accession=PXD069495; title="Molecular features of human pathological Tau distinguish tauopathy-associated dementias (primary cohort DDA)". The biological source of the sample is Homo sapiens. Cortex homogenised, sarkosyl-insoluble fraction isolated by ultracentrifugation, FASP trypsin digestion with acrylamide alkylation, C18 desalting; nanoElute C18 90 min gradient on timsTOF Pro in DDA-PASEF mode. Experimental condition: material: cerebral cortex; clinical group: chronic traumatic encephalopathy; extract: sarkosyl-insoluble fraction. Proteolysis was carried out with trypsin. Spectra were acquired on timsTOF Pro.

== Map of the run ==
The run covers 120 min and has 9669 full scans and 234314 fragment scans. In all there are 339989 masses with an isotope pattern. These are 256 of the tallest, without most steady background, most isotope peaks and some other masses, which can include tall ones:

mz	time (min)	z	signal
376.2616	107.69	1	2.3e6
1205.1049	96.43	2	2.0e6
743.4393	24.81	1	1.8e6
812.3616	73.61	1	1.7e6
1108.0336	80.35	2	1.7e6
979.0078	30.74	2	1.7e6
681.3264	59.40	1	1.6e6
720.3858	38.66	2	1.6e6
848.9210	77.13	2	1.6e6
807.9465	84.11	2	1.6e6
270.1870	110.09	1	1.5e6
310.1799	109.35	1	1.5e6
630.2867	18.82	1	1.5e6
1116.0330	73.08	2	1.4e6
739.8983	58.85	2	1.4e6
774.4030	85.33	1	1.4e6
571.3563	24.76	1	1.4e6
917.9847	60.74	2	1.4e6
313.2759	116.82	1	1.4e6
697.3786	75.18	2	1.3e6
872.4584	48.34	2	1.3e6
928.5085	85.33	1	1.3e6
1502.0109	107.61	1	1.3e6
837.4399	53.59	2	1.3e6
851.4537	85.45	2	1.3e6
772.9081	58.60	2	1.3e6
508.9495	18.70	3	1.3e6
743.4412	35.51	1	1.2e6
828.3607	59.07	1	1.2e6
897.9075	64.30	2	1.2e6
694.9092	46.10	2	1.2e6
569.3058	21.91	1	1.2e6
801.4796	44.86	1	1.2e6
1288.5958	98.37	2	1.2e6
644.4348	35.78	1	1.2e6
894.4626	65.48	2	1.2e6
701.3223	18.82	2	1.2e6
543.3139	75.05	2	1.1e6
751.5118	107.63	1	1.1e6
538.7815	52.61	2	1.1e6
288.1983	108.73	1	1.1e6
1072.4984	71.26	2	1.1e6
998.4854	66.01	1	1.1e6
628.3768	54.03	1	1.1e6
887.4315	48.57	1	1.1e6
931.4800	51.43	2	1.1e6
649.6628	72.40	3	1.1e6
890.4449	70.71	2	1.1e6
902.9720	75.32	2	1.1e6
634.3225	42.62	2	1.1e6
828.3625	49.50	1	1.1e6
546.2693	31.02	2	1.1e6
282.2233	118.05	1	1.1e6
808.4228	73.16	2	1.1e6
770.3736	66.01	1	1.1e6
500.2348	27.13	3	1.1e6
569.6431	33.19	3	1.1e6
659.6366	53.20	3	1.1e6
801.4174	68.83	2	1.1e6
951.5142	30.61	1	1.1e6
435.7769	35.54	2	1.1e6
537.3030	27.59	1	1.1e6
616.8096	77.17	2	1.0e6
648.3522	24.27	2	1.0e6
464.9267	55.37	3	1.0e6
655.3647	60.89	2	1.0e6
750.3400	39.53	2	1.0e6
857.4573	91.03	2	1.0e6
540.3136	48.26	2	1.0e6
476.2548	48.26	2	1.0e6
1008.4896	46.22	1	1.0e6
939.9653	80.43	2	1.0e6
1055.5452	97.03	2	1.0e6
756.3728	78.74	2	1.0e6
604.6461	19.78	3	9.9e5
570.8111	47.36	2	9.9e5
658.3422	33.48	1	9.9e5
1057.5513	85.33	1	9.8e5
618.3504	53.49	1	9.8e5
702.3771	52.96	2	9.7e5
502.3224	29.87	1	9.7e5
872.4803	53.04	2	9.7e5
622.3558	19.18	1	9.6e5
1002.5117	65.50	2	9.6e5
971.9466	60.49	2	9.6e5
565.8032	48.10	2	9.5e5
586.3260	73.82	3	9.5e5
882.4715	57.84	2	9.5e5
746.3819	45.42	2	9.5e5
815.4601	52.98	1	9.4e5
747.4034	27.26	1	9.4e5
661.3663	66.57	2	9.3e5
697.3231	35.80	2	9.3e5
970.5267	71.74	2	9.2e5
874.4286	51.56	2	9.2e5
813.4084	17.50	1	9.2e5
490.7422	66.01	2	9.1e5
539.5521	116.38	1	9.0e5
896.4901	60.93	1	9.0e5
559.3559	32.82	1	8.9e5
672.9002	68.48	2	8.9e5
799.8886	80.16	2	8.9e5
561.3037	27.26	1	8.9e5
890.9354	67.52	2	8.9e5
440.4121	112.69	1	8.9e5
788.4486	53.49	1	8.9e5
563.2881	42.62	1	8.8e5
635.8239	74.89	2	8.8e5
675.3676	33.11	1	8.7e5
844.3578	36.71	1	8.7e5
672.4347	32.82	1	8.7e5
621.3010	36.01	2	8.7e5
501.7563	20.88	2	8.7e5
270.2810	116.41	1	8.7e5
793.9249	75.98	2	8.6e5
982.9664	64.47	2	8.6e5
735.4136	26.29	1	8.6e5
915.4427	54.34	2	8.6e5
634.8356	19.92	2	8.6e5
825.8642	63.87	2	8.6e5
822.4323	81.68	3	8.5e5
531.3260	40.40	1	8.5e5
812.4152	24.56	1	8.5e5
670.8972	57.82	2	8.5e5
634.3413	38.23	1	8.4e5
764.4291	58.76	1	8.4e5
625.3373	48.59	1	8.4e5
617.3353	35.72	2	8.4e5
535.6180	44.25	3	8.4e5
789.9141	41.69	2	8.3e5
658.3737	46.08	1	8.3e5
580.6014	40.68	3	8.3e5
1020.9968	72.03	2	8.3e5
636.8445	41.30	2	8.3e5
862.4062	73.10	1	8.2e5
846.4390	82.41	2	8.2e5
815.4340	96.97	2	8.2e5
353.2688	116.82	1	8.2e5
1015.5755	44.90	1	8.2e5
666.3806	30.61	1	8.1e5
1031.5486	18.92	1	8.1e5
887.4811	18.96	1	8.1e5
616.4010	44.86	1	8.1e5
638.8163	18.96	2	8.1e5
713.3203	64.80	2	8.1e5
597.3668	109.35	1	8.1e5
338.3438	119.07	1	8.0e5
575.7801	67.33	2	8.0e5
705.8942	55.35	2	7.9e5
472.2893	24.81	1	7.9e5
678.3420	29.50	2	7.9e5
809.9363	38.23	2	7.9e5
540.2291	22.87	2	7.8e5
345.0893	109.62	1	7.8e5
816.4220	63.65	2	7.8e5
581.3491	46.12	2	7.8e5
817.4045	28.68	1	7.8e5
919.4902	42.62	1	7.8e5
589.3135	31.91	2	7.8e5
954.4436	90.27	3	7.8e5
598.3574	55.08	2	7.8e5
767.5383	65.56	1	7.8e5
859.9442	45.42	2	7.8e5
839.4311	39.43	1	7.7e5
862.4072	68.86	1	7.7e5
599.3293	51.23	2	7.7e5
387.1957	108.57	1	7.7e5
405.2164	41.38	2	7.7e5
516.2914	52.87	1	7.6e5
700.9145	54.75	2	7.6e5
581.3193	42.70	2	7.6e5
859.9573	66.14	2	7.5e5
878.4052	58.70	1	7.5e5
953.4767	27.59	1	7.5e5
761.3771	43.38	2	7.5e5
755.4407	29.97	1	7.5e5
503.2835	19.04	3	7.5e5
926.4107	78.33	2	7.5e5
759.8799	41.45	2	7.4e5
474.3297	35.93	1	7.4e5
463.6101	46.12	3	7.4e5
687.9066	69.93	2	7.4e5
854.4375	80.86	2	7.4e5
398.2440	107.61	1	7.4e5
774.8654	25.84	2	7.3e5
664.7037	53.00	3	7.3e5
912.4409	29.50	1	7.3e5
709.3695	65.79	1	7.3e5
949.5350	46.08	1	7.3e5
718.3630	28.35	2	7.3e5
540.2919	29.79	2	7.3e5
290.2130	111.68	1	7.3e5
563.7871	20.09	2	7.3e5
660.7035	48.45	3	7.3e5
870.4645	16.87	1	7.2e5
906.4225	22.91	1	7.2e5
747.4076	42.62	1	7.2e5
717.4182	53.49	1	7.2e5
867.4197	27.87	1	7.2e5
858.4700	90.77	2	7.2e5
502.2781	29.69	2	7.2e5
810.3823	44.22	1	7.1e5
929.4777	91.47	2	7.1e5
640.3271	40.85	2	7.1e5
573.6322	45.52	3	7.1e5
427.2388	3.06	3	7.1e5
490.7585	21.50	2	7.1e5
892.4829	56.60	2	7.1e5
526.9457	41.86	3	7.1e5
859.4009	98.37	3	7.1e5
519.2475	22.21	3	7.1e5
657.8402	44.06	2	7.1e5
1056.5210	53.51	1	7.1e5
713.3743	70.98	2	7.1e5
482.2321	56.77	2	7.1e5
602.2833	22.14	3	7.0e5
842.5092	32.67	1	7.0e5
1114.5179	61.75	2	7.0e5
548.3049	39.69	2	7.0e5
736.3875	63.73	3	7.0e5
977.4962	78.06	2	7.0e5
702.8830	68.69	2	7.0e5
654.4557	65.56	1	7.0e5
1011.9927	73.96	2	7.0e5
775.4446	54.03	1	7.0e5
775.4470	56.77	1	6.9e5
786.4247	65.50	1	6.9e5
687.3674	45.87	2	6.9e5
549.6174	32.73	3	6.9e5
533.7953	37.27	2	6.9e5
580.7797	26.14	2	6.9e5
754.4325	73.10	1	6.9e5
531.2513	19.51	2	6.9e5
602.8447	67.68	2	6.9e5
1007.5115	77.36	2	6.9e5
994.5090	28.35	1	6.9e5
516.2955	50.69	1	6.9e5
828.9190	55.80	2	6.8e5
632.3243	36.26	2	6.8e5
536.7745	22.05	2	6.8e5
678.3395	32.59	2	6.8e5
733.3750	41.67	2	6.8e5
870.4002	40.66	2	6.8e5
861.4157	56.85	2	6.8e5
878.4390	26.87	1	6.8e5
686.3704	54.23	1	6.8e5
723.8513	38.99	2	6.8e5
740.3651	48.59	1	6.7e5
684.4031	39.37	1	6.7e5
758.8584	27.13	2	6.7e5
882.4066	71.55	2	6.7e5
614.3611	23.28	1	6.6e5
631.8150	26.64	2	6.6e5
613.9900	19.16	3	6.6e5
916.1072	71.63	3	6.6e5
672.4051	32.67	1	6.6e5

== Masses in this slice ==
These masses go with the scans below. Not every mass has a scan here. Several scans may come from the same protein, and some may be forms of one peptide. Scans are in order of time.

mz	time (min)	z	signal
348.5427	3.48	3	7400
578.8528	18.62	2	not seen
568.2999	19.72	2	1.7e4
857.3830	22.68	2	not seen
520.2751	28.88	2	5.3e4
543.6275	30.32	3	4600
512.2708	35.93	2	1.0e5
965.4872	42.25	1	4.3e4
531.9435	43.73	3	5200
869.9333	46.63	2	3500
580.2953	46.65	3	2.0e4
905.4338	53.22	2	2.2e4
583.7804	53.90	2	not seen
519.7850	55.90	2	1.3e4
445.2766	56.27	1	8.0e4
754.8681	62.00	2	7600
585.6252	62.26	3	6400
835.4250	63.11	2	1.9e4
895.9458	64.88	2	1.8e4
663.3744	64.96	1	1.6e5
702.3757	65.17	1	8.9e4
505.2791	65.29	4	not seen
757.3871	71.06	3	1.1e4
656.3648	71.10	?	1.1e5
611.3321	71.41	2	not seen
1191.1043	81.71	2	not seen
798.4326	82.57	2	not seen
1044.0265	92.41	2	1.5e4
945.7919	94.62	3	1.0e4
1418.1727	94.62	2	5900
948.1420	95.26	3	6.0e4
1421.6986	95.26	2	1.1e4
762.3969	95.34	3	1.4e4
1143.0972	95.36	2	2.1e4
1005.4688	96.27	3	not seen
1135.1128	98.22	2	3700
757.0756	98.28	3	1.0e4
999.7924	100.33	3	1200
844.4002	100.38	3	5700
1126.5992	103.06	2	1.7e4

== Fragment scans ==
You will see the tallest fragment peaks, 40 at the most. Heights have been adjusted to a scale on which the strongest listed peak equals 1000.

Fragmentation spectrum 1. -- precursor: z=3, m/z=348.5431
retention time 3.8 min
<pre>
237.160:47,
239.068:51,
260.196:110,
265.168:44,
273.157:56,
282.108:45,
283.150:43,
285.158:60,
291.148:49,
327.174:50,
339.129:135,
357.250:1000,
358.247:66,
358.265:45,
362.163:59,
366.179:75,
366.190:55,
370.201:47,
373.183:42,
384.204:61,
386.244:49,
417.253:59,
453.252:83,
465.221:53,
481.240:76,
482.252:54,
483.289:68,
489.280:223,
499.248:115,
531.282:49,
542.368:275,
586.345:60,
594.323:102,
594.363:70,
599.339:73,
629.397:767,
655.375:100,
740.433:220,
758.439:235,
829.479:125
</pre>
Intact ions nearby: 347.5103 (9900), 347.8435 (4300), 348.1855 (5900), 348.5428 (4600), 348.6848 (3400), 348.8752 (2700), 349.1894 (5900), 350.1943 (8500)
Ion assignments: {"260.196": "y2", "273.157": "int SGK", "357.250": "y3", "384.204": "b8-NH3++", "542.368": "y5", "629.397": "y6", "740.433": "y7-H2O", "758.439": "y7", "829.479": "y8"}
Top hit: ITAESGKPLK (secure)
Source protein: Succinate-semialdehyde dehydrogenase, mitochondrial (ALDH5A1, P51649)

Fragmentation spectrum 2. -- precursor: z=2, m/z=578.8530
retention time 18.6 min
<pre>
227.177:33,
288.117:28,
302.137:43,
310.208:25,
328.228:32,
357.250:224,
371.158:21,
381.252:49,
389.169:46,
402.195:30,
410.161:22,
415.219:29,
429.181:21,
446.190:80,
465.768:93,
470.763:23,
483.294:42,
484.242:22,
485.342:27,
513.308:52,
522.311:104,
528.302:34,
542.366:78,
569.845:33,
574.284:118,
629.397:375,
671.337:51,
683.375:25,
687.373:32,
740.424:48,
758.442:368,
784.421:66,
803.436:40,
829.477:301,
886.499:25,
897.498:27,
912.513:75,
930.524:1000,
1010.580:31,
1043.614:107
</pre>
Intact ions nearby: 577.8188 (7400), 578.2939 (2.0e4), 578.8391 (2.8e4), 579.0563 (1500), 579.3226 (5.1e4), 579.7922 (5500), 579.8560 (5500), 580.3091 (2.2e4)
Compared with scan 1, this peptide measures about 113.08 Da heavier. Shared peaks include scan 1's y3, y5, y6, y7 and y8.
Ion assignments: {"227.177": "b2", "288.117": "int AES", "302.137": "int TAE", "310.208": "b3-H2O", "328.228": "b3", "357.250": "y3", "381.252": "b4-H2O", "389.169": "int TAES", "415.219": "int ITAE", "465.768": "y9++", "485.342": "y4", "513.308": "y10-H2O++", "522.311": "y10++", "528.302": "b5", "542.366": "y5", "569.845": "parent-H2O++", "629.397": "y6", "740.424": "y7-H2O", "758.442": "y7", "829.477": "y8", "897.498": "b9", "912.513": "y9-H2O", "930.524": "y9", "1010.580": "b10", "1043.614": "y10"}
Top hit: IITAESGKPLK (secure)
Source protein: Succinate-semialdehyde dehydrogenase, mitochondrial (ALDH5A1, P51649)

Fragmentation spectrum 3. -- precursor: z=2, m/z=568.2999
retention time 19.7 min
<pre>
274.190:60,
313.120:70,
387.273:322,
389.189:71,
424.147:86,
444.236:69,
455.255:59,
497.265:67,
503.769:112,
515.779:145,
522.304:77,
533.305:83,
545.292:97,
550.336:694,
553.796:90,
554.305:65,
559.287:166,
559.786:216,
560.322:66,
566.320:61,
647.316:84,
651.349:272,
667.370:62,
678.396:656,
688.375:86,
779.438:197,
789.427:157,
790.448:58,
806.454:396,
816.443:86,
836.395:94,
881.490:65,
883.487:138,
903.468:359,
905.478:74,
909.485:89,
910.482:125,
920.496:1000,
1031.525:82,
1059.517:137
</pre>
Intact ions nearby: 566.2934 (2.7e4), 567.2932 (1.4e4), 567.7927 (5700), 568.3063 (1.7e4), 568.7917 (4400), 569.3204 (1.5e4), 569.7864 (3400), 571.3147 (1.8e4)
Ion assignments: {"274.190": "y2", "387.273": "y3", "533.305": "y4-NH3", "550.336": "y4", "559.287": "parent-H2O++", "559.786": "parent-NH3++", "678.396": "y5", "789.427": "y6-NH3", "806.454": "y6", "903.468": "y7-NH3", "920.496": "y7", "1031.525": "y8-NH3"}
Top hit: SQNQQYLVR (secure)
Source protein: Kinesin-like protein KIF3B (KIF3B, O15066) (or a close relative)

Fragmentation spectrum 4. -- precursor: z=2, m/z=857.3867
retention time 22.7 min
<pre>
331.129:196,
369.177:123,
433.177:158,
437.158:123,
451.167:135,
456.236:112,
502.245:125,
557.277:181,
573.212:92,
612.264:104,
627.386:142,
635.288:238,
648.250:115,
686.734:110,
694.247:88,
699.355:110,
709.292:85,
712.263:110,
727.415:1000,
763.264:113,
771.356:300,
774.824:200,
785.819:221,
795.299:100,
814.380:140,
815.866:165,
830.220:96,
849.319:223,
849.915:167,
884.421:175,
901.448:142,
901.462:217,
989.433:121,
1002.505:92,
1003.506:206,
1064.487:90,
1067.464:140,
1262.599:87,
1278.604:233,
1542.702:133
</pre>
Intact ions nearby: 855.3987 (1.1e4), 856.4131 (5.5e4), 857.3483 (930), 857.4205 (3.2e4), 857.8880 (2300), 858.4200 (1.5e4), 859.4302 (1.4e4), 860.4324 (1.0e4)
Ion assignments: {"456.236": "y4-H2O", "557.277": "y9-H2O++", "694.247": "b6-H2O", "712.263": "b6", "727.415": "y6", "795.299": "b7-H2O", "884.421": "y7-NH3", "901.462": "y7", "1002.505": "y8", "1278.604": "y10"}
Top hit: SSC(+71.04)SFETC(+71.04)PRPTEK (probable)
Source protein: Myosin phosphatase Rho-interacting protein (MPRIP, Q6WCQ1)

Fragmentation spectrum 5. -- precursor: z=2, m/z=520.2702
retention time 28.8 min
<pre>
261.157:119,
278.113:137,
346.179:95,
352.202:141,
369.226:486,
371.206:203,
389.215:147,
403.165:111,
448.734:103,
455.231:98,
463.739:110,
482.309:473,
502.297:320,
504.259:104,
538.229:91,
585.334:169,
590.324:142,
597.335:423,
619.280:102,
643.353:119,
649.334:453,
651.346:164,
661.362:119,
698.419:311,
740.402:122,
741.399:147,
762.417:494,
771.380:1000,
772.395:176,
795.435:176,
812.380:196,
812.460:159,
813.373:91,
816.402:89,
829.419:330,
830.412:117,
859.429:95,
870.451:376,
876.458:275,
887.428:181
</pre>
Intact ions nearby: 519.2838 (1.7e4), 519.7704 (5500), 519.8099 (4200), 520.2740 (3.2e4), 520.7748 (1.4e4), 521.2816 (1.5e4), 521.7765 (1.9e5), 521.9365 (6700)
Ion assignments: {"261.157": "y2", "278.113": "b2", "371.206": "y3-H2O", "389.215": "y3", "502.297": "y4", "538.229": "b4", "585.334": "y5-CH4SO", "649.334": "y5", "698.419": "y6-CH4SO", "762.417": "y6", "812.460": "y7-CH4SO", "829.419": "b7-CH4SO", "859.429": "y7-NH3", "876.458": "y7"}
Top hit: YNLM(+15.99)IQNK (secure)
Source protein: Succinate-semialdehyde dehydrogenase, mitochondrial (ALDH5A1, P51649)

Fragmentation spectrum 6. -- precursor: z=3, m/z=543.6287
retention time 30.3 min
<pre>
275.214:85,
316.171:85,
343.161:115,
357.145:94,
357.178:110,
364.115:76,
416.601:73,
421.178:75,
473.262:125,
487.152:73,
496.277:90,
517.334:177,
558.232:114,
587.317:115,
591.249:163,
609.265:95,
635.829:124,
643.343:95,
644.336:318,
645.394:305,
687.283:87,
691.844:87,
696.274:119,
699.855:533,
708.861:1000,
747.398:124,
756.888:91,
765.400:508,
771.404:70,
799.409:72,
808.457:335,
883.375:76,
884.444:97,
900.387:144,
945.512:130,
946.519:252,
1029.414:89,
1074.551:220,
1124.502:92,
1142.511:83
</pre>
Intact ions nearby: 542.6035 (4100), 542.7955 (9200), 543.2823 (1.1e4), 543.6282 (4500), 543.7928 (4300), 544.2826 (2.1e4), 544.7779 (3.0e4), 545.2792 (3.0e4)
Ion assignments: {"343.161": "int ENV", "357.178": "int LEN", "473.262": "y7++", "517.334": "y4", "558.232": "int EHYQ", "587.317": "y9++", "635.829": "y10-NH3++", "644.336": "y10++", "645.394": "y5", "699.855": "y11-H2O++", "708.861": "y11++", "756.888": "y12-NH3++", "765.400": "y12++", "808.457": "y6", "945.512": "y7", "1074.551": "y8"}
Top hit: VLENVEHYQELKK (secure)
Source protein: Alpha-1,3/1,6-mannosyltransferase ALG2 (ALG2, Q9H553)

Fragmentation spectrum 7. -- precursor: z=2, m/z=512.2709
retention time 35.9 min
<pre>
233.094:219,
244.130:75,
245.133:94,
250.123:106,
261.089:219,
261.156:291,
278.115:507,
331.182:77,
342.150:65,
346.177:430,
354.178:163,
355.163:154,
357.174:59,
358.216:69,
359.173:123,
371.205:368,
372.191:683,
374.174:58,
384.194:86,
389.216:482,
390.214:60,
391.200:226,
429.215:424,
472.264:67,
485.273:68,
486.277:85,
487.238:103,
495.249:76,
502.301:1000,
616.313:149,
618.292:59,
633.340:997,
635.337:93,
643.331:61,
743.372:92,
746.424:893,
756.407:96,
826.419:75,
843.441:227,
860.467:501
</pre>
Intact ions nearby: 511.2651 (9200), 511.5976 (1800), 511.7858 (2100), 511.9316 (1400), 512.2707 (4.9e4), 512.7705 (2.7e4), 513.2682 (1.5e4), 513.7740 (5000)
Relative to scan 5, this peptide measures about 16.00 Da lighter. The peaks in common include scan 5's b2, y2, y3 and y4. Moved by the same mass: scan 5's y5 to 633.340, y6 to 746.424, y7 to 860.467.
Ion assignments: {"244.130": "y2-NH3", "245.133": "int LM", "250.123": "a2", "261.089": "b2-NH3", "261.156": "y2", "278.115": "b2", "358.216": "int LMI", "359.173": "int NLM", "371.205": "y3-H2O", "372.191": "y3-NH3", "374.174": "b3-NH3", "389.216": "y3", "391.200": "b3", "485.273": "y4-NH3", "486.277": "int LMIQ", "487.238": "int MIQN", "502.301": "y4", "616.313": "y5-NH3", "618.292": "b5-NH3", "633.340": "y5", "746.424": "y6", "843.441": "y7-NH3", "860.467": "y7"}
Top hit: YNLMIQNK (secure)
Source protein: Succinate-semialdehyde dehydrogenase, mitochondrial (ALDH5A1, P51649)

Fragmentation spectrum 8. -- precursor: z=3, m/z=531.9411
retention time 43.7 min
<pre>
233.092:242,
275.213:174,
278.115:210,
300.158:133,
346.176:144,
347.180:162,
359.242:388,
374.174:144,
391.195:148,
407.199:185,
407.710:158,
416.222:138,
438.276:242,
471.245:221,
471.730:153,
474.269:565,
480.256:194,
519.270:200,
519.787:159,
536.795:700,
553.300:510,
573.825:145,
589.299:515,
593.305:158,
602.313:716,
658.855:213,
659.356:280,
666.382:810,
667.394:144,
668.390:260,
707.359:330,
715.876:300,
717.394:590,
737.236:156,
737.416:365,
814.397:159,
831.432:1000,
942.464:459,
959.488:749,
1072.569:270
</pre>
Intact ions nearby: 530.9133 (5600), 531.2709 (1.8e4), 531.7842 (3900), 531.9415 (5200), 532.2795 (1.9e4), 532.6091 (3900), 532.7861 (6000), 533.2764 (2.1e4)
Relative to scan 7, the neutral mass is about 570.27 Da heavier. Recurring here: that scan's b2 and b3. Moved by the same mass: that scan's y2 to 831.432 (y7 here), y3 to 959.488 (y8 here), y4 to 1072.569 (y9 here).
Ion assignments: {"278.115": "b2", "300.158": "int DLA", "359.242": "y3", "374.174": "b3-NH3", "391.195": "b3", "407.710": "y7-NH3++", "416.222": "y7++", "471.245": "y8-H2O++", "471.730": "y8-NH3++", "474.269": "y4", "480.256": "y8++", "536.795": "y9++", "589.299": "y5", "593.305": "y10-H2O++", "602.313": "y10++", "658.855": "y11++", "659.356": "y11++ isotope", "707.359": "y12-NH3++", "715.876": "y12++", "717.394": "y6", "814.397": "y7-NH3", "831.432": "y7", "942.464": "y8-NH3", "959.488": "y8", "1072.569": "y9"}
Top hit: YNLMIQNKDDLAR (secure)
Source protein: Succinate-semialdehyde dehydrogenase, mitochondrial (ALDH5A1, P51649)

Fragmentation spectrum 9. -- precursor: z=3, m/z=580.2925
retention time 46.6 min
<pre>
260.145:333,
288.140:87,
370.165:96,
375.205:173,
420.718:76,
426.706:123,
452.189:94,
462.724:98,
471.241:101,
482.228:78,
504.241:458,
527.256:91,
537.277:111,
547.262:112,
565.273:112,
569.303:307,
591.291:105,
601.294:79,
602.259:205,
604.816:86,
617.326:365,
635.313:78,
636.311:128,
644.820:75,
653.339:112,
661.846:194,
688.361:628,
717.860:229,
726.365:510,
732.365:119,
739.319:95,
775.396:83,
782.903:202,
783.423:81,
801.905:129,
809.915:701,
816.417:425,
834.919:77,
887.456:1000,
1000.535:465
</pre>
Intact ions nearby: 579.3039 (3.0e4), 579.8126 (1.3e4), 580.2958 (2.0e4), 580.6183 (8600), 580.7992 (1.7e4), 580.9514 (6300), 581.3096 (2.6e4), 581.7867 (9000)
Ion assignments: {"260.145": "a2", "288.140": "b2", "370.165": "b6++", "375.205": "y3", "426.706": "b7++", "452.189": "int ENAH", "504.241": "y4", "569.303": "y10++", "602.259": "b5", "604.816": "y11++", "617.326": "y5", "653.339": "y12-NH3++", "661.846": "y12++", "688.361": "y6", "717.860": "y13-NH3++", "726.365": "y13++", "739.319": "b6", "782.903": "y14++", "816.417": "y7", "887.456": "y8", "1000.535": "y9"}
Top hit: C(+71.04)LENAHLAQALEAER (secure)
Source protein: Myosin phosphatase Rho-interacting protein (MPRIP, Q6WCQ1)

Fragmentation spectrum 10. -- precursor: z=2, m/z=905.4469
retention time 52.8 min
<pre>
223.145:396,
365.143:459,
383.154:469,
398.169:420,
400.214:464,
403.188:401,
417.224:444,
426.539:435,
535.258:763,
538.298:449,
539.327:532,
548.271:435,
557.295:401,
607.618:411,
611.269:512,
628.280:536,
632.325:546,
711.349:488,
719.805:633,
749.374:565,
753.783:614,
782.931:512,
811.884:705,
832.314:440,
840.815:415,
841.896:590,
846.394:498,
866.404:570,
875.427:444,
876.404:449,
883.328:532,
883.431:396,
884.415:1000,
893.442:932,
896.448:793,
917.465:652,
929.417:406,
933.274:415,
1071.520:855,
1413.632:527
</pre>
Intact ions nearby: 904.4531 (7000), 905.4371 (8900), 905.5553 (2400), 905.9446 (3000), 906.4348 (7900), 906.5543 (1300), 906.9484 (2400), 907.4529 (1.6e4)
Ion assignments: nothing assigned
Top hit: unidentified

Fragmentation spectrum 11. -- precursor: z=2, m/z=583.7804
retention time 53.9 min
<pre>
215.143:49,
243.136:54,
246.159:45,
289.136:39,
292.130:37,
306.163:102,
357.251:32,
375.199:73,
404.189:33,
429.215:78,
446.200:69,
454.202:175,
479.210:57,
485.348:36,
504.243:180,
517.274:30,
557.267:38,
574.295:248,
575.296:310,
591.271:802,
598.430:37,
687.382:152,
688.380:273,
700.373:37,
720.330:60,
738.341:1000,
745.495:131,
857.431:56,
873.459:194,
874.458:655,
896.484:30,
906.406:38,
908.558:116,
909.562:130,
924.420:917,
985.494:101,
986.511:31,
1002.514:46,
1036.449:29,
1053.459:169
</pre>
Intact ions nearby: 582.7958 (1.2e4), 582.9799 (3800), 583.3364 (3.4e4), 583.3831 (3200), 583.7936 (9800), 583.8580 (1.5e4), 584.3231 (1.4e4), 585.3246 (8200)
Ion assignments: {"215.143": "a2", "243.136": "b2", "246.159": "y2", "375.199": "y3", "429.215": "b3", "454.202": "y7-NH3++", "504.243": "y4", "591.271": "y5", "720.330": "y6-H2O", "738.341": "y6", "906.406": "y7-H2O", "924.420": "y7", "1036.449": "y8-NH3", "1053.459": "y8"}
Top hit: LEWFSEEAR (secure)
Source protein: Succinate-semialdehyde dehydrogenase, mitochondrial (ALDH5A1, P51649)

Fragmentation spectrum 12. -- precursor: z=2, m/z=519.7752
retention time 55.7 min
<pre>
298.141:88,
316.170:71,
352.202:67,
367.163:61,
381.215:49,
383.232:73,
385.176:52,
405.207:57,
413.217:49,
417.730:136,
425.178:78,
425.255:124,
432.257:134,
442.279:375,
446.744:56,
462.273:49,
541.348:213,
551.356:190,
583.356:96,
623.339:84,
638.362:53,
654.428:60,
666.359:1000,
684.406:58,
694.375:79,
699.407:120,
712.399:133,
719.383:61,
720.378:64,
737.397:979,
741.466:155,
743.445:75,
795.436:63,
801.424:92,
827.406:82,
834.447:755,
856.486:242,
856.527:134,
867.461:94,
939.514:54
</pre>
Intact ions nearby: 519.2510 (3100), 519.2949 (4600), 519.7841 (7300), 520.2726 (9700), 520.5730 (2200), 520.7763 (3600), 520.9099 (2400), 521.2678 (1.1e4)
Ion assignments: {"417.730": "y8++", "432.257": "y4", "666.359": "y6", "719.383": "y7-H2O", "720.378": "y7-NH3", "737.397": "y7", "834.447": "y8"}
Top hit: GFPAFSGISR (probable)
Source protein: Biliverdin reductase A (BLVRA, P53004)

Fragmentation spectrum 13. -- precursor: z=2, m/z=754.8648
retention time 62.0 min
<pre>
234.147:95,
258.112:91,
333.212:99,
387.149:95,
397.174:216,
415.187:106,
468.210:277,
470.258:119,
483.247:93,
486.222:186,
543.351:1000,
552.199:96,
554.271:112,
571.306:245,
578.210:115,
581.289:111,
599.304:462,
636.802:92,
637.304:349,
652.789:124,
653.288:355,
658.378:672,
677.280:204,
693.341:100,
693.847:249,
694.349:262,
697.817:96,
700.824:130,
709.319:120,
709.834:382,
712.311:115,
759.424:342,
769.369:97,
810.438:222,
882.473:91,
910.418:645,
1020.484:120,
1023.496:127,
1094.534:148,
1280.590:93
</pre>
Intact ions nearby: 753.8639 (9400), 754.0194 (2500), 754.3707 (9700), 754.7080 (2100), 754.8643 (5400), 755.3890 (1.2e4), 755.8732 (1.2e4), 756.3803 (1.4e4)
Ion assignments: {"234.147": "y2", "333.212": "y3", "397.174": "b4-H2O", "415.187": "b4", "468.210": "b5-H2O", "486.222": "b5", "543.351": "y5", "571.306": "a6", "581.289": "b6-H2O", "599.304": "b6", "658.378": "y6", "759.424": "y7", "910.418": "y8", "1023.496": "y9", "1094.534": "y10", "1280.590": "y12"}
Top hit: EVGEAIC(+47.98)TDPLVSK (probable)
Source protein: Succinate-semialdehyde dehydrogenase, mitochondrial (ALDH5A1, P51649)

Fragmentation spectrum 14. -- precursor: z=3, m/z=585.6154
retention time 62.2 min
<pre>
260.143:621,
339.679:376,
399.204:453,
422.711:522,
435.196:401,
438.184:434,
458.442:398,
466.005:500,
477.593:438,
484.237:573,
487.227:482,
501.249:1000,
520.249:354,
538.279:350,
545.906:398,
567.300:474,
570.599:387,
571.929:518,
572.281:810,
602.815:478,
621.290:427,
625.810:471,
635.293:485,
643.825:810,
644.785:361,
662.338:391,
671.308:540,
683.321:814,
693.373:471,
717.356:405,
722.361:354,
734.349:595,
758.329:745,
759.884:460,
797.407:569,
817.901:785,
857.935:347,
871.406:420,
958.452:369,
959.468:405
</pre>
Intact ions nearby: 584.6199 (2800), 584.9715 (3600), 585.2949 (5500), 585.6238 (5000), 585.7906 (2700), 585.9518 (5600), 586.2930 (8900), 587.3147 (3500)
Ion assignments: {"260.143": "a2", "399.204": "y7++", "501.249": "y4", "572.281": "y5", "683.321": "y6-NH3", "734.349": "y13++", "758.329": "b6", "797.407": "y7", "871.406": "b7", "958.452": "b8"}
Top hit: C(+71.04)LAFHDISPQAPTHF (probable)
Source protein: Adenosine 5'-monophosphoramidase HINT1 (HINT1, P49773)

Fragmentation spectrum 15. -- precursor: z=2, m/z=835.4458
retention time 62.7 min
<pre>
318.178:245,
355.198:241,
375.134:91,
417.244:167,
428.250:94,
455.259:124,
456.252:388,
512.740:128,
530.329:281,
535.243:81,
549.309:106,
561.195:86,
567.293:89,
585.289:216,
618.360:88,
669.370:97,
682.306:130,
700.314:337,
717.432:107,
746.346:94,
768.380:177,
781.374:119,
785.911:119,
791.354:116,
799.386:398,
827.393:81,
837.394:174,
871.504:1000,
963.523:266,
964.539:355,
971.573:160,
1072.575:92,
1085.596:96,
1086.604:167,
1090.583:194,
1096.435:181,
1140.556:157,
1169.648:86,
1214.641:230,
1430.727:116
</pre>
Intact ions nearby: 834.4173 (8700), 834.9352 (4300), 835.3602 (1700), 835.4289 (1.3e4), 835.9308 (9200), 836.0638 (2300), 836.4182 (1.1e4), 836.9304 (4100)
Ion assignments: nothing assigned
Top hit: no peptide assigned

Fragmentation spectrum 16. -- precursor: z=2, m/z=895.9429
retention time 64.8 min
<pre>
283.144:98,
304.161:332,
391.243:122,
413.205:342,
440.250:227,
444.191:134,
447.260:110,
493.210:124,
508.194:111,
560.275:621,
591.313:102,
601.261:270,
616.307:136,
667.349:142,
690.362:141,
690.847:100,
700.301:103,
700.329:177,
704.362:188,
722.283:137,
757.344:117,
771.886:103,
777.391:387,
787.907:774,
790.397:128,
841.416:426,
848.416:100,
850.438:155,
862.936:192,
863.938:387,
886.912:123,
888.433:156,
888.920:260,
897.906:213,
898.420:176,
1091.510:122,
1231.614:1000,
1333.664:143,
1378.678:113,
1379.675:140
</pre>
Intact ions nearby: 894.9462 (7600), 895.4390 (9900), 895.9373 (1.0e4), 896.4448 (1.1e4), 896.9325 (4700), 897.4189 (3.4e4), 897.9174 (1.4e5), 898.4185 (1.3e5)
Ion assignments: {"413.205": "b4", "560.275": "b5", "616.307": "y12++", "787.907": "y15++", "790.397": "y7", "1231.614": "y12", "1378.678": "y13", "1379.675": "y13 isotope"}
Top hit: DTPVFPSSLGEGEIQSK (probable)
Source protein: GTPase-activating Rap/Ran-GAP domain-like protein 3 (GARNL3, Q5VVW2)

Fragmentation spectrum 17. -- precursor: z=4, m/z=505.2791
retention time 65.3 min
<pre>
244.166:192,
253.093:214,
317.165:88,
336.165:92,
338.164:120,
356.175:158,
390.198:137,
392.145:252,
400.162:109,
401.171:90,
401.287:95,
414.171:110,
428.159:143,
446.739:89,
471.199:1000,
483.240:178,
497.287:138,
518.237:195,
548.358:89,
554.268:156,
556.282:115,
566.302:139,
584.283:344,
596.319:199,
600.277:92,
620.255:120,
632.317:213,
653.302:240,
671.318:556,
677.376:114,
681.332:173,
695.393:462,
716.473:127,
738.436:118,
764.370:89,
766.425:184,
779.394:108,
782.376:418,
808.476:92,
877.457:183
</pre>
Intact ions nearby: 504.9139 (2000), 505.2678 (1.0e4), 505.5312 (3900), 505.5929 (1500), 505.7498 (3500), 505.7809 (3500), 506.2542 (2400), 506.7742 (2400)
Ion assignments: {"244.166": "y2", "336.165": "b6++", "338.164": "b3-H2O", "356.175": "b3", "400.162": "int FHD", "471.199": "b4", "483.240": "int PTHF", "497.287": "int HFLV", "584.283": "b5", "596.319": "int PTHFL", "632.317": "int PQAPTH", "653.302": "b6-H2O", "671.318": "b6", "695.393": "int PTHFLV", "716.473": "y6"}
Top hit: AFHDISPQAPTHFLVIPK (probable)
Source protein: Adenosine 5'-monophosphoramidase HINT1 (HINT1, P49773)

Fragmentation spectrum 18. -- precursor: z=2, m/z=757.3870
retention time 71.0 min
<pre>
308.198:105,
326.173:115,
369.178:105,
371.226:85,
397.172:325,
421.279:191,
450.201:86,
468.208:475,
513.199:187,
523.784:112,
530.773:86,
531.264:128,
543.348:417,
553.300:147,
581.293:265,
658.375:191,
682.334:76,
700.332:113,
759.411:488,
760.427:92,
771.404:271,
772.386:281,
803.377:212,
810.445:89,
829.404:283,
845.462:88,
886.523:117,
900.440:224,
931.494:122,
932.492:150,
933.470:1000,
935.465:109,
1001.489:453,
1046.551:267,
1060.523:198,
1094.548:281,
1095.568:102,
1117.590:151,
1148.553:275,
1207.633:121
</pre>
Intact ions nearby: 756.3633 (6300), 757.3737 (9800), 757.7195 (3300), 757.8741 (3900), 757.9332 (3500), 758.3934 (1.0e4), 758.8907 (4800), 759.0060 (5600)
Ion assignments: {"369.178": "a4", "397.172": "b4", "450.201": "b5-H2O", "468.208": "b5", "523.784": "y9++", "543.348": "y5", "553.300": "a6", "581.293": "b6", "658.375": "y6", "933.470": "y8", "1046.551": "y9", "1117.590": "y10"}
Top hit: (-18.01)-EVGEAIC(+71.04)TDPLVSK (uncertain)
Source protein: Succinate-semialdehyde dehydrogenase, mitochondrial (ALDH5A1, P51649), if the peptide is right

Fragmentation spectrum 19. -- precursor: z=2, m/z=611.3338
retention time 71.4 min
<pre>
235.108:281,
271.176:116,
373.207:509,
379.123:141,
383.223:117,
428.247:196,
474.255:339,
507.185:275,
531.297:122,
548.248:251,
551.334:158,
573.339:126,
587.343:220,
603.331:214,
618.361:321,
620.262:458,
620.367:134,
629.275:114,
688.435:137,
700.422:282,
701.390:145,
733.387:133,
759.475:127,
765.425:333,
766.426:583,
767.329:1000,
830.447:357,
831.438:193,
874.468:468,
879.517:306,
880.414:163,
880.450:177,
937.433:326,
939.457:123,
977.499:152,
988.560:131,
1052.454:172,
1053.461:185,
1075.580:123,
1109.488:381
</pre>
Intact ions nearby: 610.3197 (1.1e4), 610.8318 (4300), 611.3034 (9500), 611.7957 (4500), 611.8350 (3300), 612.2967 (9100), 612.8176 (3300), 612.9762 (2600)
Ion assignments: {"235.108": "b2", "373.207": "y3", "474.255": "y4", "587.343": "y5", "700.422": "y6", "831.438": "b7-H2O", "874.468": "y7"}
Top hit: FSLC(+71.04)ILTPEK (secure)
Source protein: Myosin phosphatase Rho-interacting protein (MPRIP, Q6WCQ1)

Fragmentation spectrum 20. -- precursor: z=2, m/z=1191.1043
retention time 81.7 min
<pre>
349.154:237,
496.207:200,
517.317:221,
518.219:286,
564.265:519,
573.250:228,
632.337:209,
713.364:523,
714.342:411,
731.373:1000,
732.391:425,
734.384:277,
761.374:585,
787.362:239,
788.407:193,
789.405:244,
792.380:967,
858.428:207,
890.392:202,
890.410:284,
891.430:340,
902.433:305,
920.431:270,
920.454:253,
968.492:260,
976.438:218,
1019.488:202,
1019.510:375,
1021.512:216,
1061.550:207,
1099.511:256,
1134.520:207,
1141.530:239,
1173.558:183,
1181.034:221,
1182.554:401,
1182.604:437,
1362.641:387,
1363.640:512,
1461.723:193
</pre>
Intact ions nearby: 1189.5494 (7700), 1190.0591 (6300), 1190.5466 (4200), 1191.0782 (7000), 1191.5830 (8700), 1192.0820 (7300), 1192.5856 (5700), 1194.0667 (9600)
Ion assignments: {"713.364": "y12++", "714.342": "b7-NH3", "731.373": "b7", "788.407": "b8", "1182.604": "parent-NH3++"}
Top hit: TVM(+15.99)VANVGPASYNVEETLTTLR (uncertain) / M(+15.99)GSAADVRFSLGTTTHAPPGVHR (outside chance)
Source protein: Kinesin-like protein KIF3B (KIF3B, O15066), if the peptide is right
Likely also present: LAYTDDLGAVGGAC(+71.04)LEDEASALR (2+), giving b5 564.265, y7 761.374, b7 792.380, b9 920.431, b10 1019.510

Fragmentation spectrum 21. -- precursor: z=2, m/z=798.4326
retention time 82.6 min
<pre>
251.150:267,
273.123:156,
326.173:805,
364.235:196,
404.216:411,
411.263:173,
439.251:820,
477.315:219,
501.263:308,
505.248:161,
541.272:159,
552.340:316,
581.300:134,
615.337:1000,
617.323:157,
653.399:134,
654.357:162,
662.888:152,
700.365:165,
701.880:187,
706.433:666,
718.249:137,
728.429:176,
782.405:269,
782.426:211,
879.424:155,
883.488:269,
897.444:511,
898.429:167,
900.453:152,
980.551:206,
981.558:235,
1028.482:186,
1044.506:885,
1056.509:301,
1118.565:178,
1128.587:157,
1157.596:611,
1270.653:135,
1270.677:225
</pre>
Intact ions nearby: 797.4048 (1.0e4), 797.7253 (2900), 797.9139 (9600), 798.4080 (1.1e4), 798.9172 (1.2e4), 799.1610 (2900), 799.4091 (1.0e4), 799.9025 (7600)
Ion assignments: {"251.150": "b2", "364.235": "b3", "477.315": "b4", "501.263": "y4-NH3", "615.337": "y5", "728.429": "y6", "980.551": "b8", "981.558": "b8 isotope", "1118.565": "y9"}
Top hit: HLIIENFIPLEEK at M+1 (outside chance) / HLIIEN(+0.98)FIPLEEK (outside chance)
Source protein: Kinesin-like protein KIF3B (KIF3B, O15066), if the peptide is right

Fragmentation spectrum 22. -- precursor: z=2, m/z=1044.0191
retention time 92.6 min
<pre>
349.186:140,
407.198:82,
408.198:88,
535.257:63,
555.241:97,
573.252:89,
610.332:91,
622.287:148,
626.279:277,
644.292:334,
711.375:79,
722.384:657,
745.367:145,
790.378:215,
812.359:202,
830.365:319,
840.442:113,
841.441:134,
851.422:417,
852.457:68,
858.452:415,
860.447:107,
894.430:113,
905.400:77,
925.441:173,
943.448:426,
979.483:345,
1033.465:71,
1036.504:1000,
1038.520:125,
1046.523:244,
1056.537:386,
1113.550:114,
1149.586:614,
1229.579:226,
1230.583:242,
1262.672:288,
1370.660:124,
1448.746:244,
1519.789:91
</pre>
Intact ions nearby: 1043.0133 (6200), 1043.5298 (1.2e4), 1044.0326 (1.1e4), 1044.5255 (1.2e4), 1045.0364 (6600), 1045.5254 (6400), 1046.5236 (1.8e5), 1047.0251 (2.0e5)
Ion assignments: {"407.198": "y4", "535.257": "y6", "610.332": "b6", "622.287": "y7", "711.375": "b7", "790.378": "y9", "840.442": "b8-H2O", "858.452": "b8", "905.400": "y10", "1033.465": "y11", "1229.579": "y13", "1230.583": "y13 isotope", "1448.746": "b14-NH3"}
Top hit: WLPAAATFPVQDPASGAALGM(+15.99) (probable)
Source protein: Succinate-semialdehyde dehydrogenase, mitochondrial (ALDH5A1, P51649)

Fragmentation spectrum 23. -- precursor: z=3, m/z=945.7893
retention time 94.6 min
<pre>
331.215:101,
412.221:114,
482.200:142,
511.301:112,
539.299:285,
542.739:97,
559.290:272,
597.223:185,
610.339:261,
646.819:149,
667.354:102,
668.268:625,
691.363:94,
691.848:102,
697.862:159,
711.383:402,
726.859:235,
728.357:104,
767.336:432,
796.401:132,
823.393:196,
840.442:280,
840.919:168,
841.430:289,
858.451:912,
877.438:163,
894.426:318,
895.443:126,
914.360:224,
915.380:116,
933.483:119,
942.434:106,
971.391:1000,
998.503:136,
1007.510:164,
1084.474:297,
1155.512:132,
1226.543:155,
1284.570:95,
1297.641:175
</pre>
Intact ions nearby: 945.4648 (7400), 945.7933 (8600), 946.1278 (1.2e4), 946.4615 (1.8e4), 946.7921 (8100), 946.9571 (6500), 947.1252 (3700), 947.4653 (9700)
Relative to scan 22, the neutral mass is about 748.32 Da heavier. Recurring here: that scan's b6, b7 and b8. Moved by the same mass: scan 22's y4 to 1155.512 (y11 here).
Ion assignments: {"331.215": "y3", "412.221": "int PAAAT", "482.200": "y4", "511.301": "a5", "539.299": "b5", "542.739": "y10++", "559.290": "int PAAATF", "597.223": "y5", "610.339": "b6", "668.268": "y6", "711.383": "b7", "767.336": "y7", "840.442": "b8-H2O", "858.451": "b8", "914.360": "y8", "971.391": "y9", "1084.474": "y10", "1155.512": "y11", "1226.543": "y12", "1297.641": "b12"}
Top hit: WLPAAATFPVQDPASGAALGM(+15.99)VADC(+47.98)GVR (probable)
Source protein: Succinate-semialdehyde dehydrogenase, mitochondrial (ALDH5A1, P51649)

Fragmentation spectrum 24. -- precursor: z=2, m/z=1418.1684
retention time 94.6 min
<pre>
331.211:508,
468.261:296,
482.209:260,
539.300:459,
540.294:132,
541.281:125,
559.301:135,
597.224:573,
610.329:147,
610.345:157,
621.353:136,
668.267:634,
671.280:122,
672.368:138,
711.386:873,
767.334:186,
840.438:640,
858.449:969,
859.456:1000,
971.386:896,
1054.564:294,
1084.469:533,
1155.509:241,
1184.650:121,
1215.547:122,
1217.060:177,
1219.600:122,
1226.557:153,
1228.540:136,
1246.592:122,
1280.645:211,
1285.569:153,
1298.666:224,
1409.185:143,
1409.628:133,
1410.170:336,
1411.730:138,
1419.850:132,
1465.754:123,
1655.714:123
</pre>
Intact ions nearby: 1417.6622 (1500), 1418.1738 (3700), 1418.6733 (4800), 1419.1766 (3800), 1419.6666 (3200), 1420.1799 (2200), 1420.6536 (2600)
The same neutral mass as scan 23, in a different charge state and at about the same time. Recurring here: scan 23's y4, y5, y6, y7, y9, y10, y11 and y12.
Ion assignments: {"331.211": "y3", "468.261": "b4", "482.209": "y4", "539.300": "b5", "597.224": "y5", "610.329": "b6", "668.267": "y6", "711.386": "b7", "767.334": "y7", "840.438": "b8-H2O", "858.449": "b8", "859.456": "b8 isotope", "971.386": "y9", "1054.564": "b10", "1084.469": "y10", "1155.509": "y11", "1226.557": "y12", "1280.645": "b12-NH3", "1409.185": "parent-H2O++", "1465.754": "b14"}
Top hit: WLPAAATFPVQDPASGAALGM(+15.99)VADC(+47.98)GVR (probable)
Source protein: Succinate-semialdehyde dehydrogenase, mitochondrial (ALDH5A1, P51649)

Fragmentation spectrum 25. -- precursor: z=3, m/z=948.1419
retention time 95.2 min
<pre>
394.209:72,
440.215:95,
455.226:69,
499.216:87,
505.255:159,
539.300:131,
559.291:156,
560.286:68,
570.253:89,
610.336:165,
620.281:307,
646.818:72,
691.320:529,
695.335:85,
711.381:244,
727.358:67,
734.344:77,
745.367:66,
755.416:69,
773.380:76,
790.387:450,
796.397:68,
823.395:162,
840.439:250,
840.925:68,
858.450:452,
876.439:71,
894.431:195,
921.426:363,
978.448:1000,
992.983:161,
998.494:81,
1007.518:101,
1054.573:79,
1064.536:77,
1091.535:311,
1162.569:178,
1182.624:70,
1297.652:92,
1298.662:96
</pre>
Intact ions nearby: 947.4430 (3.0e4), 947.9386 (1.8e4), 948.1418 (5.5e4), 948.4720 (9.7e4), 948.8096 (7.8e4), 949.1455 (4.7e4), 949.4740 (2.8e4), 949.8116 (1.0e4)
Against scan 23, this peptide measures about 7.06 Da heavier. Shared peaks include scan 23's b5, b6, b7, b8 and b12. Shifted by that mass: that scan's y8 to 921.426, y9 to 978.448, y10 to 1091.535, y11 to 1162.569.
Ion assignments: {"440.215": "int PVQD", "455.226": "int PASGAA", "505.255": "y4", "539.300": "b5", "559.291": "int PAAATF", "610.336": "b6", "620.281": "y5", "691.320": "y6", "711.381": "b7", "773.380": "y16++", "790.387": "y7", "840.439": "b8-H2O", "858.450": "b8", "921.426": "y8", "978.448": "y9", "992.983": "y20++", "1054.573": "b10", "1091.535": "y10", "1162.569": "y11", "1182.624": "b11", "1297.652": "b12", "1298.662": "b12 isotope"}
Top hit: WLPAAATFPVQDPASGAALGMVADC(+71.04)GVR (secure)
Source protein: Succinate-semialdehyde dehydrogenase, mitochondrial (ALDH5A1, P51649)

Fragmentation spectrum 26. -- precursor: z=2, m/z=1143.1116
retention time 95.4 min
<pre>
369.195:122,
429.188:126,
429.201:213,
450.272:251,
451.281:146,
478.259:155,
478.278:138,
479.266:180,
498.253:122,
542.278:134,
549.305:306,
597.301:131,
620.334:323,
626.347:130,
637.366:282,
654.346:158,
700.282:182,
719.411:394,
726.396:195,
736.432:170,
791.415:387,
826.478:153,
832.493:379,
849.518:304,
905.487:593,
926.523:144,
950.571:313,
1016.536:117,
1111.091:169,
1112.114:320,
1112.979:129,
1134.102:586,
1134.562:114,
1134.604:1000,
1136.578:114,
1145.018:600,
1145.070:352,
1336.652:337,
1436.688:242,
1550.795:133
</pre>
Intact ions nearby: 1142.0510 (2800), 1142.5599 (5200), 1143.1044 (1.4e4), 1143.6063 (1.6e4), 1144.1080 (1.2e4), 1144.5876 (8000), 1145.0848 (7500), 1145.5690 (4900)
Ion assignments: {"478.259": "b5-NH3", "549.305": "b6-NH3", "620.334": "b7-NH3", "637.366": "b7", "719.411": "b8-NH3", "736.432": "b8", "791.415": "y7", "832.493": "b9-NH3", "849.518": "b9", "950.571": "b10", "1134.102": "parent-H2O++", "1134.604": "parent-NH3++", "1436.688": "y12"}
Top hit: QPIGVAAVITPWNFPSAM(+15.99)ITR (probable)
Source protein: Succinate-semialdehyde dehydrogenase, mitochondrial (ALDH5A1, P51649)

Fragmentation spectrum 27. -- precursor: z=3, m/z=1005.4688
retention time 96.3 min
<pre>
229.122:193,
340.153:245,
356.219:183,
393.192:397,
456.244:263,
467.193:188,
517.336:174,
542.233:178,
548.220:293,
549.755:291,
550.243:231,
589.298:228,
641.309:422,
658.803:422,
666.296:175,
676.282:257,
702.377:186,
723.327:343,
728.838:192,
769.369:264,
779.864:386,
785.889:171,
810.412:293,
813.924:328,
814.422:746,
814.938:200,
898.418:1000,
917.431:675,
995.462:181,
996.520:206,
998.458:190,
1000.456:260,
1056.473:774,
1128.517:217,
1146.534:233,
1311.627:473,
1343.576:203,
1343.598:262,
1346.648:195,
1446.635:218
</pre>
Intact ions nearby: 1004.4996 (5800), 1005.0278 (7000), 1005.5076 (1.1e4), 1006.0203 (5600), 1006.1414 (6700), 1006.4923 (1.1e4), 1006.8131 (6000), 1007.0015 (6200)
Ion assignments: {"340.153": "b3-NH3", "356.219": "int LEI", "393.192": "y3", "456.244": "b4", "467.193": "int FTAM(+15.99)", "548.220": "int C(+71.04)MLE", "641.309": "y5", "728.838": "y13++", "769.369": "y6", "898.418": "b8", "1056.473": "y9", "1343.598": "y12"}
Top hit: QVEVDAQQC(+71.04)MLEILDTAGTEQFTAM(+15.99)R (probable)
Source protein: Ras-related protein Rap-1b (RAP1B, P61224) (or a close relative)

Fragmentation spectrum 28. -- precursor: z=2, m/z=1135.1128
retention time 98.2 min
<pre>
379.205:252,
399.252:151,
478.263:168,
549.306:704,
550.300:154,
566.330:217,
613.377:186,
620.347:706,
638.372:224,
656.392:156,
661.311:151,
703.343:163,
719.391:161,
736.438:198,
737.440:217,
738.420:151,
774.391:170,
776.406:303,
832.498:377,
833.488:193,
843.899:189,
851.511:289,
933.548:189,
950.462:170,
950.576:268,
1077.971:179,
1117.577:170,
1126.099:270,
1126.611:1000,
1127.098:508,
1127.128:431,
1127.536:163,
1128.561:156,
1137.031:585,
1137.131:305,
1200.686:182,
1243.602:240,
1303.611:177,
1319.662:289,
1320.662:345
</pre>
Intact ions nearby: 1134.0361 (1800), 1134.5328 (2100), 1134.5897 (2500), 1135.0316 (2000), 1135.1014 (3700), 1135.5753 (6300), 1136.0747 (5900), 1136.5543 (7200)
Ion assignments: {"379.205": "b4-NH3", "478.263": "b5-NH3", "549.306": "b6-NH3", "566.330": "b6", "620.347": "b7-NH3", "736.438": "b8", "832.498": "b9-NH3", "933.548": "b10-NH3", "950.576": "b10", "1126.099": "parent-H2O++", "1126.611": "parent-NH3++", "1319.662": "y11", "1320.662": "y11 isotope"}
Top hit: QPIGVAAVITPWNFPSAMITR (uncertain)
Source protein: Succinate-semialdehyde dehydrogenase, mitochondrial (ALDH5A1, P51649), if the peptide is right

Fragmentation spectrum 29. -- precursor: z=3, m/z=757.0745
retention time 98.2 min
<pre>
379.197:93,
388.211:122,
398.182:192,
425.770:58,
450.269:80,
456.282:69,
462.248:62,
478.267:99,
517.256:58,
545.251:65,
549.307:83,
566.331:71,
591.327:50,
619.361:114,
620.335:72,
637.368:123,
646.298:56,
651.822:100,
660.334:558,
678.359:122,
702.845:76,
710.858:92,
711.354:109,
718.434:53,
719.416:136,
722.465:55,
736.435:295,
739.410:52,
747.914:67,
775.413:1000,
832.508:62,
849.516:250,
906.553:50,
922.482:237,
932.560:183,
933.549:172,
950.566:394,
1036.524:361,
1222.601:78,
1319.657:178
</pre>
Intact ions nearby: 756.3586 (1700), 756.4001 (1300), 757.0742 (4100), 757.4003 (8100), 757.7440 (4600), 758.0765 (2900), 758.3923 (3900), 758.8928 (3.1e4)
Relative to scan 26, the neutral mass is about 16.01 Da lighter. Recurring here: scan 26's b7, b8, b9 and b10. Moved by the same mass: that scan's y7 to 775.413.
Ion assignments: {"379.197": "b4-NH3", "388.211": "y7++", "398.182": "int PWN", "478.267": "b5-NH3", "545.251": "int PWNF", "549.307": "b6-NH3", "566.331": "b6", "591.327": "y5", "619.361": "b7-H2O", "620.335": "b7-NH3", "637.368": "b7", "651.822": "y11-NH3++", "660.334": "y11++", "678.359": "y6", "710.858": "y12++", "711.354": "y12++ isotope", "719.416": "b8-NH3", "736.435": "b8", "775.413": "y7", "849.516": "b9", "922.482": "y8", "932.560": "b10-H2O", "933.549": "b10-NH3", "950.566": "b10", "1036.524": "y9", "1222.601": "y10", "1319.657": "y11"}
Top hit: QPIGVAAVITPWNFPSAMITR (secure)
Source protein: Succinate-semialdehyde dehydrogenase, mitochondrial (ALDH5A1, P51649)

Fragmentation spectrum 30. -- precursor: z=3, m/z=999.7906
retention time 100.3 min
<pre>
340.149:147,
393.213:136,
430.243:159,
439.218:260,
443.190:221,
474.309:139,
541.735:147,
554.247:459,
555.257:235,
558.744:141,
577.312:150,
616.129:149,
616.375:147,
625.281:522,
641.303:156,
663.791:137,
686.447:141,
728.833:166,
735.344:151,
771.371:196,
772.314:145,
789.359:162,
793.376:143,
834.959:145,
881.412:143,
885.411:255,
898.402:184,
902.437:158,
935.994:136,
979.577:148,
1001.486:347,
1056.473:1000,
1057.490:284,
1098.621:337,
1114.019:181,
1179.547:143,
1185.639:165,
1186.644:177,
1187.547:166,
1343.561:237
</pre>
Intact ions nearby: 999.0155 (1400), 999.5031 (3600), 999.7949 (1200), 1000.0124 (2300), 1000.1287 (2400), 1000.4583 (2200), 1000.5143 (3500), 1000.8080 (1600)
Against scan 27, this peptide measures about 17.03 Da lighter. The peaks in common include scan 27's y5, y9 and y13++. Shifted by that mass: scan 27's b4 to 439.218.
Ion assignments: {"340.149": "b3", "439.218": "b4", "554.247": "b5", "555.257": "y10-H2O++", "625.281": "b6", "641.303": "y5", "663.791": "y12-NH3++", "728.833": "y13++", "898.402": "y7", "1056.473": "y9", "1114.019": "y19-H2O++"}
Top hit: (-17.03)-QVEVDAQQC(+71.04)MLEILDTAGTEQFTAM(+15.99)R (probable)
Source protein: Ras-related protein Rap-1b (RAP1B, P61224) (or a close relative)

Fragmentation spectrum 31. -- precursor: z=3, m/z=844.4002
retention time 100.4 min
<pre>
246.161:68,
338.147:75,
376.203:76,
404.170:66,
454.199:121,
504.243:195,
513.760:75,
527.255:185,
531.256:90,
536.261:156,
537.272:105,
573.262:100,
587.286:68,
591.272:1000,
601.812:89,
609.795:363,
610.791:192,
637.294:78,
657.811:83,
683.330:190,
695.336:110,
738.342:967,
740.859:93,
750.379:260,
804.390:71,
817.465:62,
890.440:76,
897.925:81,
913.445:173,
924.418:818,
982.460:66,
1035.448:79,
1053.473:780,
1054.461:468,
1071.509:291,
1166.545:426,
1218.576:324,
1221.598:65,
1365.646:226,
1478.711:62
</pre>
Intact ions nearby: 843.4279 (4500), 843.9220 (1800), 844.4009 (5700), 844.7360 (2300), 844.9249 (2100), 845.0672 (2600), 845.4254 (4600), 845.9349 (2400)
Compared with scan 11, this peptide measures about 1364.63 Da heavier. Recurring here: scan 11's y2, y4, y5, y6, y7 and y8.
Ion assignments: {"246.161": "y2", "338.147": "b3", "454.199": "y7-NH3++", "504.243": "y4", "527.255": "b10-H2O++", "536.261": "b10++", "537.272": "int FFLE", "573.262": "y5-H2O", "591.272": "y5", "609.795": "b11++", "637.294": "b6", "683.330": "b12++", "738.342": "y6", "750.379": "b7", "804.390": "b14++", "913.445": "b8", "924.418": "y7", "982.460": "b9-H2O", "1035.448": "y8-H2O", "1053.473": "y8", "1071.509": "b10", "1166.545": "y9", "1218.576": "b11", "1365.646": "b12", "1478.711": "b13"}
Top hit: EAHGEILYSAFFLEWFSEEAR (secure)
Source protein: Succinate-semialdehyde dehydrogenase, mitochondrial (ALDH5A1, P51649)

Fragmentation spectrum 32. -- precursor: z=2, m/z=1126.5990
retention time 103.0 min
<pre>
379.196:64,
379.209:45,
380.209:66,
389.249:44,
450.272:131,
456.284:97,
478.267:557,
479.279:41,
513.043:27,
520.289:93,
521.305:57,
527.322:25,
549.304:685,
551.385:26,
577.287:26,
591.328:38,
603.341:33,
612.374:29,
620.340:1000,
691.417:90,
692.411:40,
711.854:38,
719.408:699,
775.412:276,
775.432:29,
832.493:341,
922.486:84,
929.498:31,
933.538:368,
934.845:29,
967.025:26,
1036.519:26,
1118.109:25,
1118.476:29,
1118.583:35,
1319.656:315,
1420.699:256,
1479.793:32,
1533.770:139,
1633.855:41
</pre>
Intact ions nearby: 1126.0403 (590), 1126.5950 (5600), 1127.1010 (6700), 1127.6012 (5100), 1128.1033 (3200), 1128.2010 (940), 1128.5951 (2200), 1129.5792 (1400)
Against scan 29, this peptide measures about 17.02 Da lighter. Recurring here: that scan's y5, y7, y8, y9 and y11. Moved by the same mass: that scan's b6 to 549.304, b7 to 620.340, b8 to 719.408, b9 to 832.493, b10 to 933.538.
Ion assignments: {"379.196": "b4", "389.249": "y3", "450.272": "a5", "478.267": "b5", "520.289": "y4", "521.305": "a6", "549.304": "b6", "591.328": "y5", "620.340": "b7", "691.417": "a8", "719.408": "b8", "775.412": "y7", "832.493": "b9", "922.486": "y8", "933.538": "b10", "1036.519": "y9", "1319.656": "y11", "1420.699": "y12", "1533.770": "y13"}
Top hit: (-17.03)-QPIGVAAVITPWNFPSAMITR (secure)
Source protein: Succinate-semialdehyde dehydrogenase, mitochondrial (ALDH5A1, P51649)

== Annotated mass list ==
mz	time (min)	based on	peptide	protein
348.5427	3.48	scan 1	ITAESGKPLK	ALDH5A1
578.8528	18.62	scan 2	IITAESGKPLK	ALDH5A1
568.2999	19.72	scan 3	SQNQQYLVR	KIF3B (or a close relative)
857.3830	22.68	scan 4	SSC(+71.04)SFETC(+71.04)PRPTEK	MPRIP
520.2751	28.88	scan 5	YNLM(+15.99)IQNK	ALDH5A1
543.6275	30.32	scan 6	VLENVEHYQELKK	ALG2
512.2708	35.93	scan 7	YNLMIQNK	ALDH5A1
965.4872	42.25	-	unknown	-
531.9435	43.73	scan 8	YNLMIQNKDDLAR	ALDH5A1
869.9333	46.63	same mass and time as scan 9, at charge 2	C(+71.04)LENAHLAQALEAER	MPRIP
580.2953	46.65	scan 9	C(+71.04)LENAHLAQALEAER	MPRIP
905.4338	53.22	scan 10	unknown	-
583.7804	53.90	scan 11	LEWFSEEAR	ALDH5A1
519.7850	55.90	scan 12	GFPAFSGISR	BLVRA
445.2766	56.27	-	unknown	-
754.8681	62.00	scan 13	EVGEAIC(+47.98)TDPLVSK	ALDH5A1
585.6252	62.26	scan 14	C(+71.04)LAFHDISPQAPTHF	HINT1
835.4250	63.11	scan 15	unknown	-
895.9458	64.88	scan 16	DTPVFPSSLGEGEIQSK	GARNL3
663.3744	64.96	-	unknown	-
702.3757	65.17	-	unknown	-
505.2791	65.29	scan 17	AFHDISPQAPTHFLVIPK	HINT1
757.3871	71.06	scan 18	(-18.01)-EVGEAIC(+71.04)TDPLVSK (only a guess)	ALDH5A1, if the peptide is right
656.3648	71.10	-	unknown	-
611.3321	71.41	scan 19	FSLC(+71.04)ILTPEK	MPRIP
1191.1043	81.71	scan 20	TVM(+15.99)VANVGPASYNVEETLTTLR (uncertain)	KIF3B, if the peptide is right
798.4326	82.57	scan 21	HLIIENFIPLEEK at M+1 (only a guess)	KIF3B, if the peptide is right
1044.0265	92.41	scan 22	WLPAAATFPVQDPASGAALGM(+15.99)	ALDH5A1
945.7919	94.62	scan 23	WLPAAATFPVQDPASGAALGM(+15.99)VADC(+47.98)GVR	ALDH5A1
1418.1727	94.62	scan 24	WLPAAATFPVQDPASGAALGM(+15.99)VADC(+47.98)GVR	ALDH5A1
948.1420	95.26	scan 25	WLPAAATFPVQDPASGAALGMVADC(+71.04)GVR	ALDH5A1
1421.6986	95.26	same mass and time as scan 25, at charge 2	WLPAAATFPVQDPASGAALGMVADC(+71.04)GVR	ALDH5A1
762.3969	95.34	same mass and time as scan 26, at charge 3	QPIGVAAVITPWNFPSAM(+15.99)ITR	ALDH5A1
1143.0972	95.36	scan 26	QPIGVAAVITPWNFPSAM(+15.99)ITR	ALDH5A1
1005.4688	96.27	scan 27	QVEVDAQQC(+71.04)MLEILDTAGTEQFTAM(+15.99)R	RAP1B (or a close relative)
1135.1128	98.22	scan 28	QPIGVAAVITPWNFPSAMITR (uncertain)	ALDH5A1, if the peptide is right
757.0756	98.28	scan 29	QPIGVAAVITPWNFPSAMITR	ALDH5A1
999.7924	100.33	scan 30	(-17.03)-QVEVDAQQC(+71.04)MLEILDTAGTEQFTAM(+15.99)R	RAP1B (or a close relative)
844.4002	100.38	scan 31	EAHGEILYSAFFLEWFSEEAR	ALDH5A1
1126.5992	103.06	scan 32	(-17.03)-QPIGVAAVITPWNFPSAMITR	ALDH5A1

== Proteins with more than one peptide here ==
- Scans 1, 2, 5, 7, 8, 11, 13, 22, 23, 24, 25, 26, 29, 31 and 32: 10 peptides of Succinate-semialdehyde dehydrogenase, mitochondrial (ALDH5A1, P51649). These scans cover residues 69-96, 128-172, 193-213 and 266-279 of its 535 residues. Scans 18 and 28 may belong here too.
- Scans 4, 9 and 19: 3 peptides of Myosin phosphatase Rho-interacting protein (MPRIP, Q6WCQ1). These scans cover residues 117-126, 501-514 and 831-845 of its 1025 residues.
- Scans 14 and 17: 2 peptides of Adenosine 5'-monophosphoramidase HINT1 (HINT1, P49773). These scans cover residues 38-57 of its 126 residues.